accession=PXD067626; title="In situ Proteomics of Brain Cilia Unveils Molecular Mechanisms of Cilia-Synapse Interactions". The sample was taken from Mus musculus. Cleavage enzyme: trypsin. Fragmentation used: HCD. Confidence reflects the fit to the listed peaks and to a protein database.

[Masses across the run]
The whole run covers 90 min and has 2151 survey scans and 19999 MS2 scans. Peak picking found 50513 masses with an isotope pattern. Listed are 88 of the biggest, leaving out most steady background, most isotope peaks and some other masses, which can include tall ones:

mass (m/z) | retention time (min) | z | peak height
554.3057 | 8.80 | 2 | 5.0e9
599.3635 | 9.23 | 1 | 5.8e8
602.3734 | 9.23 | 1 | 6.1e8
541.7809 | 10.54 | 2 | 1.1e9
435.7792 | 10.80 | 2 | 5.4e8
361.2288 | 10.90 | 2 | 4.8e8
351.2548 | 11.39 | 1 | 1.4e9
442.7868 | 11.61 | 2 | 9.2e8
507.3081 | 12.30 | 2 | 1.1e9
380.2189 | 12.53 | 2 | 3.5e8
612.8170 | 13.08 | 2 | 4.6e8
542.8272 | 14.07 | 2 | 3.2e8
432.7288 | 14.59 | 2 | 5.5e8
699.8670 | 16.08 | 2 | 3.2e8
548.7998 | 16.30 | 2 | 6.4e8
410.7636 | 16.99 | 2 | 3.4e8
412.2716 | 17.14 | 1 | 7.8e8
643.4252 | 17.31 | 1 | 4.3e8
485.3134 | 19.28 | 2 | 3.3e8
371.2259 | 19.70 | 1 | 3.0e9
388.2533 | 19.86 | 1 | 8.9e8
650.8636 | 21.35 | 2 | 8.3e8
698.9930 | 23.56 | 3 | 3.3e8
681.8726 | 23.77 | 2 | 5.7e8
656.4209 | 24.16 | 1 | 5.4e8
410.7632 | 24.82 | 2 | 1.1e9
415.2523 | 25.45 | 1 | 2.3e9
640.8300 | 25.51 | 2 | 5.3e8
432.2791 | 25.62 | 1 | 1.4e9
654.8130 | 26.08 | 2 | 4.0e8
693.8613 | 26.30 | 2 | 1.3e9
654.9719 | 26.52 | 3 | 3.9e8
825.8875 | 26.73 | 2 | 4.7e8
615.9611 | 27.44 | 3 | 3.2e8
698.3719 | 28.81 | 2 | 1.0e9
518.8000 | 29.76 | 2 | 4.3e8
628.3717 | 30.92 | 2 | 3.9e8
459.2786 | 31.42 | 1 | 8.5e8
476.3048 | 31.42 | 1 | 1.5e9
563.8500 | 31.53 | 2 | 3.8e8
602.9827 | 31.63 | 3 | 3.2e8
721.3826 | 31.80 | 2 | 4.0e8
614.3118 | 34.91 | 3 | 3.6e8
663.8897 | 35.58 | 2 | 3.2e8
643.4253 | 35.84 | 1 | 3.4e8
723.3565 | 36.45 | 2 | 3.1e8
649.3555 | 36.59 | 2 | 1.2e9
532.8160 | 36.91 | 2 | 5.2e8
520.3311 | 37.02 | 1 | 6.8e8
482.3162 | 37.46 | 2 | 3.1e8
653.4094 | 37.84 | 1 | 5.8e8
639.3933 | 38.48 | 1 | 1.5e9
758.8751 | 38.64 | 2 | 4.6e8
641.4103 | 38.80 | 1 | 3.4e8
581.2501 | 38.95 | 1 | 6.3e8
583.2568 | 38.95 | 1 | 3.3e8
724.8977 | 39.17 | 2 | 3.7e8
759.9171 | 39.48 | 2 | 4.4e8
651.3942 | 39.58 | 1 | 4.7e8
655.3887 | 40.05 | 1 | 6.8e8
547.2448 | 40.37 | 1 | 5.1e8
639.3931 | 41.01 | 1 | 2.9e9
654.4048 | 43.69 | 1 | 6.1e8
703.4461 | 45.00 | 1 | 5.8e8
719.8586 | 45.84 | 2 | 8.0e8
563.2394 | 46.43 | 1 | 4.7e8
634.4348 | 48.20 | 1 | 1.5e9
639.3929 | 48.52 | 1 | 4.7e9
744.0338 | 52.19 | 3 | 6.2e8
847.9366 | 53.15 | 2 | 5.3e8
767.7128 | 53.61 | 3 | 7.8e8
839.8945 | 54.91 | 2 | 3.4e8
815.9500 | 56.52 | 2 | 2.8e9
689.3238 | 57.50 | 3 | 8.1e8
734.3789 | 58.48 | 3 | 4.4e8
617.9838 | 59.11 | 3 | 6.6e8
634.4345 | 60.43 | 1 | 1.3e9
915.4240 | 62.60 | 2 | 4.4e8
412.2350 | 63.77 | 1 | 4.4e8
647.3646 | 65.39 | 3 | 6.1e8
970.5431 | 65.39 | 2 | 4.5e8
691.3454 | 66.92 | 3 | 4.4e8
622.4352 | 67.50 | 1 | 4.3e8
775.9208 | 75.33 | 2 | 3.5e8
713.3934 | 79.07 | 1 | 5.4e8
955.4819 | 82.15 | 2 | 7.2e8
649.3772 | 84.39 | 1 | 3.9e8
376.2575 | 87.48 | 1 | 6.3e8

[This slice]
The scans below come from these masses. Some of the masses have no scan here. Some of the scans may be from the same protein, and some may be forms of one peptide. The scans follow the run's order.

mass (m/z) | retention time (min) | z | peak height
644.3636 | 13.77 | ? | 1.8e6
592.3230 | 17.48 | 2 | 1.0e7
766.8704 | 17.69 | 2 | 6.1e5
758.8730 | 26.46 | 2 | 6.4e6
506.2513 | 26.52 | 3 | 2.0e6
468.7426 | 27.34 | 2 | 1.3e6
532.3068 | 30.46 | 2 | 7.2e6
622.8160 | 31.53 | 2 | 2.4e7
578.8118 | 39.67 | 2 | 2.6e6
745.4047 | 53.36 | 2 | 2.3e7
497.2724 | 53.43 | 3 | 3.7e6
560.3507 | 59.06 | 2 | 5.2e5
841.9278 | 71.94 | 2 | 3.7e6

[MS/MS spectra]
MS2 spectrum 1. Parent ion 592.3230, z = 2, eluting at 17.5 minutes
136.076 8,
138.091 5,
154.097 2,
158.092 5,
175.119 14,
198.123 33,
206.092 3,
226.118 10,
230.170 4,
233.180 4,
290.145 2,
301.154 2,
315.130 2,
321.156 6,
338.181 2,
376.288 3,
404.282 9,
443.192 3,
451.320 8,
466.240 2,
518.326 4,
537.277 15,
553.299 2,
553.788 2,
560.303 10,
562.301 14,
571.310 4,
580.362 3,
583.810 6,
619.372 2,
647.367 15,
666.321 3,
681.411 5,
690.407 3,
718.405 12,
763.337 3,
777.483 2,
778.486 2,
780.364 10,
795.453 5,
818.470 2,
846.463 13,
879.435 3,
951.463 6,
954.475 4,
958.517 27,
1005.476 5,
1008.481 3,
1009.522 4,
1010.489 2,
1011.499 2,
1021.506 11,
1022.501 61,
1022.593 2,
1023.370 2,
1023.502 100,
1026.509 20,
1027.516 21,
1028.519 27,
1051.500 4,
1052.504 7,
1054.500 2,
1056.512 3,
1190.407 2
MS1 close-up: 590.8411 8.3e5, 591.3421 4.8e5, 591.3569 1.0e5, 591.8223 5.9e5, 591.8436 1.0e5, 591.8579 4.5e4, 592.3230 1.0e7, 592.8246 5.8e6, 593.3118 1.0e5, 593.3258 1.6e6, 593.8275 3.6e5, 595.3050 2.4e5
Annotated peaks: 175.119 y(1), 338.181 y(2), 466.240 y(3), 537.277 y(4), 666.321 y(5), 780.364 y(6), 404.282 b(1), 518.326 b(2), 647.367 b(3), 718.405 b(4), 846.463 b(5), 1009.522 b(6), 158.092 y(1)-NH3, 321.156 y(2)-NH3, 763.337 y(6)-NH3, 376.288 a(1), 619.372 a(3), 690.407 a(4), 818.470 a(5), 583.810 precursor-NH3(2+), 315.130 int. NEA, 136.076 immonium Y
Proposed peptides:
* (+304.21)-VNEAQYR: 99%
Source protein: cGMP-dependent 3',5'-cyclic phosphodiesterase (Pde2a, Q922S4)

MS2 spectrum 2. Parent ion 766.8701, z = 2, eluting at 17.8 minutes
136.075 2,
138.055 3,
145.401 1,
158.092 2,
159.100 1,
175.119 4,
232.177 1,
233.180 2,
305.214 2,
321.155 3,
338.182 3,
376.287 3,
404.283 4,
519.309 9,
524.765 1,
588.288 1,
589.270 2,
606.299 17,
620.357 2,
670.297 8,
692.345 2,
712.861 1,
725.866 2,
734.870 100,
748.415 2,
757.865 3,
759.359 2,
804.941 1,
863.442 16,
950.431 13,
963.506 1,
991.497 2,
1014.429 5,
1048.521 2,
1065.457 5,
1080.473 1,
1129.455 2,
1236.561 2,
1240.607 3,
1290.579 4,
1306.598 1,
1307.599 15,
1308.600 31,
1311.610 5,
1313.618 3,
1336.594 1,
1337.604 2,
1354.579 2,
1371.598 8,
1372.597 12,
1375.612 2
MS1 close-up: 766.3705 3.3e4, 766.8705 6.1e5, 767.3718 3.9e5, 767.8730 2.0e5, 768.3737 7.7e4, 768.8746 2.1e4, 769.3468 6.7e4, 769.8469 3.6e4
Annotated peaks: 175.119 y(1), 338.182 y(2), 670.297 y(5), 1014.429 y(8), 1129.455 y(9), 404.283 b(1), 519.309 b(2), 620.357 b(3), 748.415 b(4), 863.442 b(5), 991.497 b(6), 1048.521 b(7), 158.092 y(1)-NH3, 321.155 y(2)-NH3, 606.299 y(5)-CH4SO, 950.431 y(8)-CH4SO, 1065.457 y(9)-CH4SO, 376.287 a(1), 963.506 a(6), 734.870 precursor-CH4SO(2+), 757.865 precursor-H2O(2+), 136.075 immonium Y, 305.214 cleaved tag
Proposed peptides:
* (+304.21)-VDTQDQGM(+15.99)YR: 99%
Source protein: Brefeldin A-inhibited guanine nucleotide-exchange protein 1 (Arfgef1, G3X9K3)

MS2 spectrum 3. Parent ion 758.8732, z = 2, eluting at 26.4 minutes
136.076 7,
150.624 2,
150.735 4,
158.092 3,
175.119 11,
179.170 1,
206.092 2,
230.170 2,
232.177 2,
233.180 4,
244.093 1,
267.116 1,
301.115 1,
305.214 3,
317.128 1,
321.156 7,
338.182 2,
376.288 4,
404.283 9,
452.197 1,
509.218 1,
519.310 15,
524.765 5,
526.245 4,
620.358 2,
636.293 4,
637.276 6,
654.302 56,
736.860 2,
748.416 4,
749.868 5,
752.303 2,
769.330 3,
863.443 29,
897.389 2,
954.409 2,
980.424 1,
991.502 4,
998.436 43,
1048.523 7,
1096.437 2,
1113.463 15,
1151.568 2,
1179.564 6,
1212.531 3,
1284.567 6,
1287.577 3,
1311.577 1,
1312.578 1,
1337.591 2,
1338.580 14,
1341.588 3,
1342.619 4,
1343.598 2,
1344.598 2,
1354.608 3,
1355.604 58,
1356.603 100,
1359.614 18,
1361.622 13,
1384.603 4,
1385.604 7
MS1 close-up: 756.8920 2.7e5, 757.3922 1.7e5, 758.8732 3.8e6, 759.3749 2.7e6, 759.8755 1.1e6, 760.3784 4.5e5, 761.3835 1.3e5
Relative to scan 2, this peptide measures about 15.99 Da lighter. Shared peaks include scan 2's b(2), b(3), b(4), b(5), b(6), b(7), y(1) and y(2). Moved by the same mass: that scan's y(5) to 654.302, y(8) to 998.436, y(9) to 1113.463.
Annotated peaks: 175.119 y(1), 338.182 y(2), 526.245 y(4), 654.302 y(5), 769.330 y(6), 897.389 y(7), 998.436 y(8), 1113.463 y(9), 404.283 b(1), 519.310 b(2), 620.358 b(3), 748.416 b(4), 863.443 b(5), 991.502 b(6), 1048.523 b(7), 1179.564 b(8), 1342.619 b(9), 158.092 y(1)-NH3, 321.156 y(2)-NH3, 452.197 y(3)-NH3, 509.218 y(4)-NH3, 637.276 y(5)-NH3, 752.303 y(6)-NH3, 980.424 y(8)-H2O, 1096.437 y(9)-NH3, 376.288 a(1), 1151.568 a(8), 749.868 precursor-H2O(2+), 244.093 int. QD, 301.115 int. DQG, 317.128 int. QGM, 136.076 immonium Y, 305.214 cleaved tag
Proposed peptides:
* (+304.21)-VDTQDQGMYR: 99%
Source protein: Brefeldin A-inhibited guanine nucleotide-exchange protein 1 (Arfgef1, G3X9K3)

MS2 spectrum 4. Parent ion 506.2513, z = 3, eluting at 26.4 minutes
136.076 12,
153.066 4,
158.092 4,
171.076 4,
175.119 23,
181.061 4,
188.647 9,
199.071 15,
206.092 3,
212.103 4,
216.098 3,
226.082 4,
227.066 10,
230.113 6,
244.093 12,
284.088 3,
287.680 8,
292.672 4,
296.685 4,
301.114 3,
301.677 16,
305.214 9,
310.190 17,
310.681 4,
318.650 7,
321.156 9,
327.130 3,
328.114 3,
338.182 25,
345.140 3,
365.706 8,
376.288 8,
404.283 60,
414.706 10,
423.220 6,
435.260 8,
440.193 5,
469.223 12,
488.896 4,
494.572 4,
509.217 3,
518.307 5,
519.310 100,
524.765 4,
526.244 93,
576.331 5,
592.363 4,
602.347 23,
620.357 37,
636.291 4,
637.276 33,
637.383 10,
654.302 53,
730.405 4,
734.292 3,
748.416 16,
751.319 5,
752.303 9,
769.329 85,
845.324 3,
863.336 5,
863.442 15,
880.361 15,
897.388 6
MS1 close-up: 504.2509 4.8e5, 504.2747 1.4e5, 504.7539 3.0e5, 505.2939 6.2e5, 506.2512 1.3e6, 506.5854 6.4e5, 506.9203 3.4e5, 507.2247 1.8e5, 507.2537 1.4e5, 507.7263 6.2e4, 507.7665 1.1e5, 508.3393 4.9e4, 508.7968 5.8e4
The same neutral mass as scan 3, at another charge and at about the same time. Shared peaks include that scan's b(4), b(5), y(1), y(2), y(4), y(5), y(6) and y(7).
Annotated peaks: 175.119 y(1), 338.182 y(2), 469.223 y(3), 526.244 y(4), 654.302 y(5), 769.329 y(6), 897.388 y(7), 404.283 b(1), 519.310 b(2), 620.357 b(3), 748.416 b(4), 863.442 b(5), 158.092 y(1)-NH3, 321.156 y(2)-NH3, 509.217 y(4)-NH3, 637.276 y(5)-NH3, 751.319 y(6)-H2O, 752.303 y(6)-NH3, 880.361 y(7)-NH3, 440.193 y(7)-H2O(2+), 602.347 b(3)-H2O, 730.405 b(4)-H2O, 376.288 a(1), 592.363 a(3), 212.103 int. TQ-H2O, 216.098 int. QD-CO, 230.113 int. TQ, 244.093 int. QD, 301.114 int. DQG, 327.130 int. DTQ-H2O, 345.140 int. DTQ, 136.076 immonium Y, 305.214 cleaved tag
Proposed peptides:
* (+304.21)-VDTQDQGMYR: 99%
Source protein: Brefeldin A-inhibited guanine nucleotide-exchange protein 1 (Arfgef1, G3X9K3)

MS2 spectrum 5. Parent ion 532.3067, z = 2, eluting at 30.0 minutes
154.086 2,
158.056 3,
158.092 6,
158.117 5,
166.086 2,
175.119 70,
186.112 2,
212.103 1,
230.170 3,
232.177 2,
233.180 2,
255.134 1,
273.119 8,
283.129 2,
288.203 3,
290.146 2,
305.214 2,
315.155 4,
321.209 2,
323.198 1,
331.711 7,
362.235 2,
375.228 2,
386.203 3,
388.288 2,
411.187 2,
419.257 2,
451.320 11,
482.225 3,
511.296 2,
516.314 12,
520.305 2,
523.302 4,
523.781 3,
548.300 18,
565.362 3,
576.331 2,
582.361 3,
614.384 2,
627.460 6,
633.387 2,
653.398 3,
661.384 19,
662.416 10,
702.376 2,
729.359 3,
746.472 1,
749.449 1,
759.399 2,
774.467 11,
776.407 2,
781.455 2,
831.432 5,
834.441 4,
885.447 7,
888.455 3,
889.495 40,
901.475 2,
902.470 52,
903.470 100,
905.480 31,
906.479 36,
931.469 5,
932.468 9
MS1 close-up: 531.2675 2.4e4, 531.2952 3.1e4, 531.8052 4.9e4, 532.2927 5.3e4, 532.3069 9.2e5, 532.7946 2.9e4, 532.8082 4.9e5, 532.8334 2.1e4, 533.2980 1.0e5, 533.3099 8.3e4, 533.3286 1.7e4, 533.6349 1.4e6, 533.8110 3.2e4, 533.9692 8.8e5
Annotated peaks: 175.119 y(1), 290.146 y(2), 516.314 y(4), 702.376 y(6), 362.235 b(1), 419.257 b(2), 548.300 b(3), 661.384 b(4), 774.467 b(5), 889.495 b(6), 158.092 y(1)-NH3, 273.119 y(2)-NH3, 386.203 y(3)-NH3, 520.305 a(3), 633.387 a(4), 746.472 a(5), 523.302 precursor-H2O(2+), 305.214 cleaved tag
Proposed peptides:
* (+304.21)-GGELLDR: 99%
Source protein: Ribosomal protein S6 kinase alpha-2 (Rps6ka2, Q9WUT3) (or a close relative)

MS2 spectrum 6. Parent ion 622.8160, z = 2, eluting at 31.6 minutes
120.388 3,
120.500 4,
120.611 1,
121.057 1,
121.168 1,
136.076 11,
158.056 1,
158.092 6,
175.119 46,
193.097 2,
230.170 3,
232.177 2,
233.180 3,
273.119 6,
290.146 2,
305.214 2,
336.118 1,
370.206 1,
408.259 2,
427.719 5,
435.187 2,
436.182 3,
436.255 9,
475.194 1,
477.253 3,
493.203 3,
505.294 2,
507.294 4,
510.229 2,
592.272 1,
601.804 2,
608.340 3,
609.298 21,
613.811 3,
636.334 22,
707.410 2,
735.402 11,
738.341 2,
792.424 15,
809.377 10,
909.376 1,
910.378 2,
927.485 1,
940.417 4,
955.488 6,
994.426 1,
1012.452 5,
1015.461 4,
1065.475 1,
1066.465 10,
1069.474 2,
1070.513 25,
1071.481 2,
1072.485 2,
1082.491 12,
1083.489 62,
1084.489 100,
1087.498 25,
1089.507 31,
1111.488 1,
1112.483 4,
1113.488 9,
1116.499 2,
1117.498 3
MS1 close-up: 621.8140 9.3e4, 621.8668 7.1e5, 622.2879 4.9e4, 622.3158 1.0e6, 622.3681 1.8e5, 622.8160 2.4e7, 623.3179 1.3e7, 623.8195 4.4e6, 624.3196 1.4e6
Annotated peaks: 175.119 y(1), 290.146 y(2), 510.229 y(4), 609.298 y(5), 738.341 y(6), 809.377 y(7), 436.255 b(1), 507.294 b(2), 636.334 b(3), 735.402 b(4), 792.424 b(5), 955.488 b(6), 1070.513 b(7), 158.092 y(1)-NH3, 273.119 y(2)-NH3, 436.182 y(3)-NH3, 493.203 y(4)-NH3, 592.272 y(5)-NH3, 408.259 a(1), 608.340 a(3), 707.410 a(4), 927.485 a(6), 613.811 precursor-H2O(2+), 336.118 int. GYD, 435.187 int. VGYD, 136.076 immonium Y, 305.214 cleaved tag
Proposed peptides:
* (+304.21)-MAEVGYDR: 99%
Source protein: cGMP-dependent 3',5'-cyclic phosphodiesterase (Pde2a, Q922S4)

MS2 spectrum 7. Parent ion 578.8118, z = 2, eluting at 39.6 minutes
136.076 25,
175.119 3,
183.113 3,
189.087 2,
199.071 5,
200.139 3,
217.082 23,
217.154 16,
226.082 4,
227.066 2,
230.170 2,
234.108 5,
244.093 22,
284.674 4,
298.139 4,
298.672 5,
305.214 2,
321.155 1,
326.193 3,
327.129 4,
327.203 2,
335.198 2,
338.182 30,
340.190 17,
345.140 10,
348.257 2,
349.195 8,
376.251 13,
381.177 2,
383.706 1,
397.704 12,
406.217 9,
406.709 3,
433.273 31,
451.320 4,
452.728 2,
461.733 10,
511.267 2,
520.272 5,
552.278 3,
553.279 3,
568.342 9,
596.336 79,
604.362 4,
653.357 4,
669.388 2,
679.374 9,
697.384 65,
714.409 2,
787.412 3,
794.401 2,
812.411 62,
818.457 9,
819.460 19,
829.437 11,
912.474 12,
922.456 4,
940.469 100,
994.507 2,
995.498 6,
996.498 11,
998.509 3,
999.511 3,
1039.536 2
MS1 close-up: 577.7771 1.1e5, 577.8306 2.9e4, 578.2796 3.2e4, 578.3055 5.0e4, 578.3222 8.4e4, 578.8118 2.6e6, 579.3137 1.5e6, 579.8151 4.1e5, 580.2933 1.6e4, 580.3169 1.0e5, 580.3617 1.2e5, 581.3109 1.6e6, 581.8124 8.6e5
Annotated peaks: 217.154 y(2), 376.251 b(1), 433.273 b(2), 596.336 b(3), 697.384 b(4), 812.411 b(5), 940.469 b(6), 1039.536 b(7), 327.203 y(3)-H2O, 679.374 b(4)-H2O, 794.401 b(5)-H2O, 922.456 b(6)-H2O, 348.257 a(1), 568.342 a(3), 669.388 a(4), 912.474 a(6), 189.087 int. TD-CO, 199.071 int. TD-H2O, 217.082 int. TD, 244.093 int. DQ, 327.129 int. TDQ-H2O, 345.140 int. TDQ, 136.076 immonium Y, 305.214 cleaved tag
Proposed peptides:
* (+304.21)-AGYTDQVV: 99%
Source protein: Alpha-enolase (Eno1, P17182)

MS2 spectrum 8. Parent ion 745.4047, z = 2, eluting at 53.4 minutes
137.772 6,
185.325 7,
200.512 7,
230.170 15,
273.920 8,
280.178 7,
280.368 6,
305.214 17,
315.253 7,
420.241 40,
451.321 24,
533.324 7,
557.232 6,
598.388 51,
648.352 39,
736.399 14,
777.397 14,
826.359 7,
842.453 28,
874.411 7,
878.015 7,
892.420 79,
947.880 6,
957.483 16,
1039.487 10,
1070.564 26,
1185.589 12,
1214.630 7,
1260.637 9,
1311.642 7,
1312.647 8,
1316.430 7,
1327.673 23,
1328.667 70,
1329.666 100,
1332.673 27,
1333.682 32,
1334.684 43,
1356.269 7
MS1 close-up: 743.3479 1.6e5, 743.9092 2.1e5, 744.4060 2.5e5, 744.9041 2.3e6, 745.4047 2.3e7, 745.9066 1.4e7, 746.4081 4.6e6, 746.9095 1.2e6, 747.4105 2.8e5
Annotated peaks: 451.321 y(1), 598.388 y(2), 842.453 y(4), 957.483 y(5), 1070.564 y(6), 420.241 b(1), 533.324 b(2), 648.352 b(3), 777.397 b(4), 892.420 b(5), 1039.487 b(6), 874.411 b(5)-H2O, 736.399 precursor-H2O(2+), 305.214 cleaved tag
Proposed peptides:
* (+304.21)-DIDEDFK(+304.21): 99%
Source protein: Atlastin-2 (Atl2, Q6PA06)

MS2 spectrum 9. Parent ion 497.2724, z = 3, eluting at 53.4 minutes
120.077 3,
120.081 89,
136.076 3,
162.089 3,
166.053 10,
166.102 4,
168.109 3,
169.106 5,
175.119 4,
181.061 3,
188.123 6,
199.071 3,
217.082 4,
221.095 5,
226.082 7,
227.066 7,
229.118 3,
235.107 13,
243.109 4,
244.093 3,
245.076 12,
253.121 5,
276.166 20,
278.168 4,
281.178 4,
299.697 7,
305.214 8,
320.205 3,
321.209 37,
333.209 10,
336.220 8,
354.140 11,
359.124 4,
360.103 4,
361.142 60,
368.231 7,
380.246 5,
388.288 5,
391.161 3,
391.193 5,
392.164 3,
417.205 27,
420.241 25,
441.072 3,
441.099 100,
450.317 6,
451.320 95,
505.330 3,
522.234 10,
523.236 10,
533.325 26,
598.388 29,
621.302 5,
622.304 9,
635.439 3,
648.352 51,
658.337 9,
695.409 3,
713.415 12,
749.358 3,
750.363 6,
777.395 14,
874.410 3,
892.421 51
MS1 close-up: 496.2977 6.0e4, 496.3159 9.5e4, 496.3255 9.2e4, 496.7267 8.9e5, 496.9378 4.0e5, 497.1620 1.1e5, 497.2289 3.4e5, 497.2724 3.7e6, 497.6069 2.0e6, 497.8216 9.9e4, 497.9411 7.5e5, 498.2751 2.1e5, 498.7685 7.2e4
The same neutral mass as scan 8, at another charge and at about the same time. Recurring here: that scan's b(1), b(2), b(3), b(4), b(5), y(1) and y(2).
Annotated peaks: 451.320 y(1), 598.388 y(2), 299.697 y(2)(2+), 713.415 y(3), 420.241 b(1), 533.325 b(2), 648.352 b(3), 777.395 b(4), 892.421 b(5), 695.409 y(3)-H2O, 874.410 b(5)-H2O, 505.330 a(2), 217.082 int. DE-CO, 227.066 int. DE-H2O, 229.118 int. ID, 245.076 int. DE, 360.103 int. DED, 120.081 immonium F, 305.214 cleaved tag
Proposed peptides:
* (+304.21)-DIDEDFK(+304.21): 99%
Source protein: Atlastin-2 (Atl2, Q6PA06)

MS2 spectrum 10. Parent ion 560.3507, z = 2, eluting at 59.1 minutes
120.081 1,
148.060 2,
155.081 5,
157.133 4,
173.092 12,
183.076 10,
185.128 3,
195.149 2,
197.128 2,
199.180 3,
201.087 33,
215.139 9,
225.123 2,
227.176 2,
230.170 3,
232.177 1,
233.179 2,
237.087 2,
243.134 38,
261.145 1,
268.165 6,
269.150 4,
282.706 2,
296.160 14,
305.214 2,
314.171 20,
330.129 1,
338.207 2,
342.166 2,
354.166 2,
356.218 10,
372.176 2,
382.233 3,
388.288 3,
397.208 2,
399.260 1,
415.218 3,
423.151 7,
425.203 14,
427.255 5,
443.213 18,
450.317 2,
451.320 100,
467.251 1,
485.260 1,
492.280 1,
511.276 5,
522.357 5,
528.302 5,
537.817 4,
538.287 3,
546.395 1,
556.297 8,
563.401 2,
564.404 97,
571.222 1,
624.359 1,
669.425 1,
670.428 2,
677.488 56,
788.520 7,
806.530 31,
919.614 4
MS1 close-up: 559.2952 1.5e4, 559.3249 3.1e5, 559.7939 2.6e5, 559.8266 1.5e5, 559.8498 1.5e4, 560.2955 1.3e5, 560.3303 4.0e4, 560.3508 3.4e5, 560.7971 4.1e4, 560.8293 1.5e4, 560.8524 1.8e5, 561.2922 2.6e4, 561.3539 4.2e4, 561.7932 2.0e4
Annotated peaks: 451.320 y(1), 564.404 y(2), 677.488 y(3), 806.530 y(4), 919.614 y(5), 201.087 b(2), 314.171 b(3), 443.213 b(4), 556.297 b(5), 546.395 y(2)-H2O, 788.520 y(4)-H2O, 183.076 b(2)-H2O, 296.160 b(3)-H2O, 425.203 b(4)-H2O, 538.287 b(5)-H2O, 173.092 a(2), 415.218 a(4), 528.302 a(5), 157.133 int. AL-CO, 185.128 int. AL, 199.180 int. LL-CO, 215.139 int. LE-CO, 225.123 int. LE-H2O, 227.176 int. LL, 243.134 int. LE, 338.207 int. LEL-H2O, 356.218 int. LEL, 427.255 int. ALEL, 305.214 cleaved tag
Proposed peptides:
* EALELLK(+304.21): 95%
Source protein: Alpha-enolase (Eno1, P17182) (or a close relative)

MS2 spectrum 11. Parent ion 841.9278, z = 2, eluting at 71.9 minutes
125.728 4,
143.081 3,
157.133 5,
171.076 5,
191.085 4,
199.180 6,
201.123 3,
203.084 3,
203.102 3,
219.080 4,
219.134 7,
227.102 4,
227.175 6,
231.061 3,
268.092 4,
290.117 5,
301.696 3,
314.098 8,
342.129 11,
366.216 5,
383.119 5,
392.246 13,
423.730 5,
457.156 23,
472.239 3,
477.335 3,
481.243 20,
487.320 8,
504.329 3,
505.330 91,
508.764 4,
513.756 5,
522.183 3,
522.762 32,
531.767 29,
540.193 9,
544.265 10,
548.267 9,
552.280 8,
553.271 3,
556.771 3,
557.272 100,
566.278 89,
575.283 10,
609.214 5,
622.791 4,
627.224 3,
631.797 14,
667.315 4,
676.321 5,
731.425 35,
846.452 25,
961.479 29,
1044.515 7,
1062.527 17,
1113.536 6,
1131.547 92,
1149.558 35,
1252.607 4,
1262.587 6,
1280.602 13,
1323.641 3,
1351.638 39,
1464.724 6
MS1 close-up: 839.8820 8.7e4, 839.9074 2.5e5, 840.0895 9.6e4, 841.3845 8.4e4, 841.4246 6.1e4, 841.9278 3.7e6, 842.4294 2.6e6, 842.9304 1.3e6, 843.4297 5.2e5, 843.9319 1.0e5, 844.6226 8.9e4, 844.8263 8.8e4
Annotated peaks: 219.134 y(2), 392.246 b(1), 505.330 b(2), 731.425 b(4), 846.452 b(5), 961.479 b(6), 1062.527 b(7), 1149.558 b(8), 1280.602 b(9), 1351.638 b(10), 1464.724 b(11), 201.123 y(2)-H2O, 487.320 b(2)-H2O, 1044.515 b(7)-H2O, 1131.547 b(8)-H2O, 1262.587 b(9)-H2O, 477.335 a(2), 1252.607 a(9), 1323.641 a(10), 191.085 int. SM-CO, 199.180 int. IL-CO, 203.084 int. MA, 219.080 int. SM, 227.102 int. PE, 227.175 int. IL, 231.061 int. DD, 290.117 int. SMA, 342.129 int. PED, 457.156 int. PEDD
Proposed peptides:
* (+304.21)-SLPEDDTSMAILS: 99%
Source protein: cGMP-dependent 3',5'-cyclic phosphodiesterase (Pde2a, Q922S4)

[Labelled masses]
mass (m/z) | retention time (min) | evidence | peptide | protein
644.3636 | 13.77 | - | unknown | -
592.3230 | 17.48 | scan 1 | (+304.21)-VNEAQYR | Pde2a
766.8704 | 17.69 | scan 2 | (+304.21)-VDTQDQGM(+15.99)YR | Arfgef1
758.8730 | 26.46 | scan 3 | (+304.21)-VDTQDQGMYR | Arfgef1
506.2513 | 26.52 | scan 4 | (+304.21)-VDTQDQGMYR | Arfgef1
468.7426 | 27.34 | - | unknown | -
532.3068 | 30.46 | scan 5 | (+304.21)-GGELLDR | Rps6ka2 (or a close relative)
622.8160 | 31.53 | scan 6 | (+304.21)-MAEVGYDR | Pde2a
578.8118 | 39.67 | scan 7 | (+304.21)-AGYTDQVV | Eno1
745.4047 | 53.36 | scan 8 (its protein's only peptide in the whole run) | (+304.21)-DIDEDFK(+304.21) | Atl2 (rests on one peptide)
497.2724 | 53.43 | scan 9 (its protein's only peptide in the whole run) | (+304.21)-DIDEDFK(+304.21) | Atl2 (rests on one peptide)
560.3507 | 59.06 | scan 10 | EALELLK(+304.21) | Eno1 (or a close relative)
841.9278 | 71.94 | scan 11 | (+304.21)-SLPEDDTSMAILS | Pde2a

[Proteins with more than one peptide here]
- Scans 1, 6 and 11: 3 peptides of cGMP-dependent 3',5'-cyclic phosphodiesterase (Pde2a, Q922S4). These scans cover residues 556-562, 608-620 and 782-789 of its 939 residues.
- Scans 7 and 10: 2 peptides of Alpha-enolase (Eno1, P17182). These scans cover residues 222-228 and 234-241 of its 434 residues. 1 of the peptides could also come from a close relative.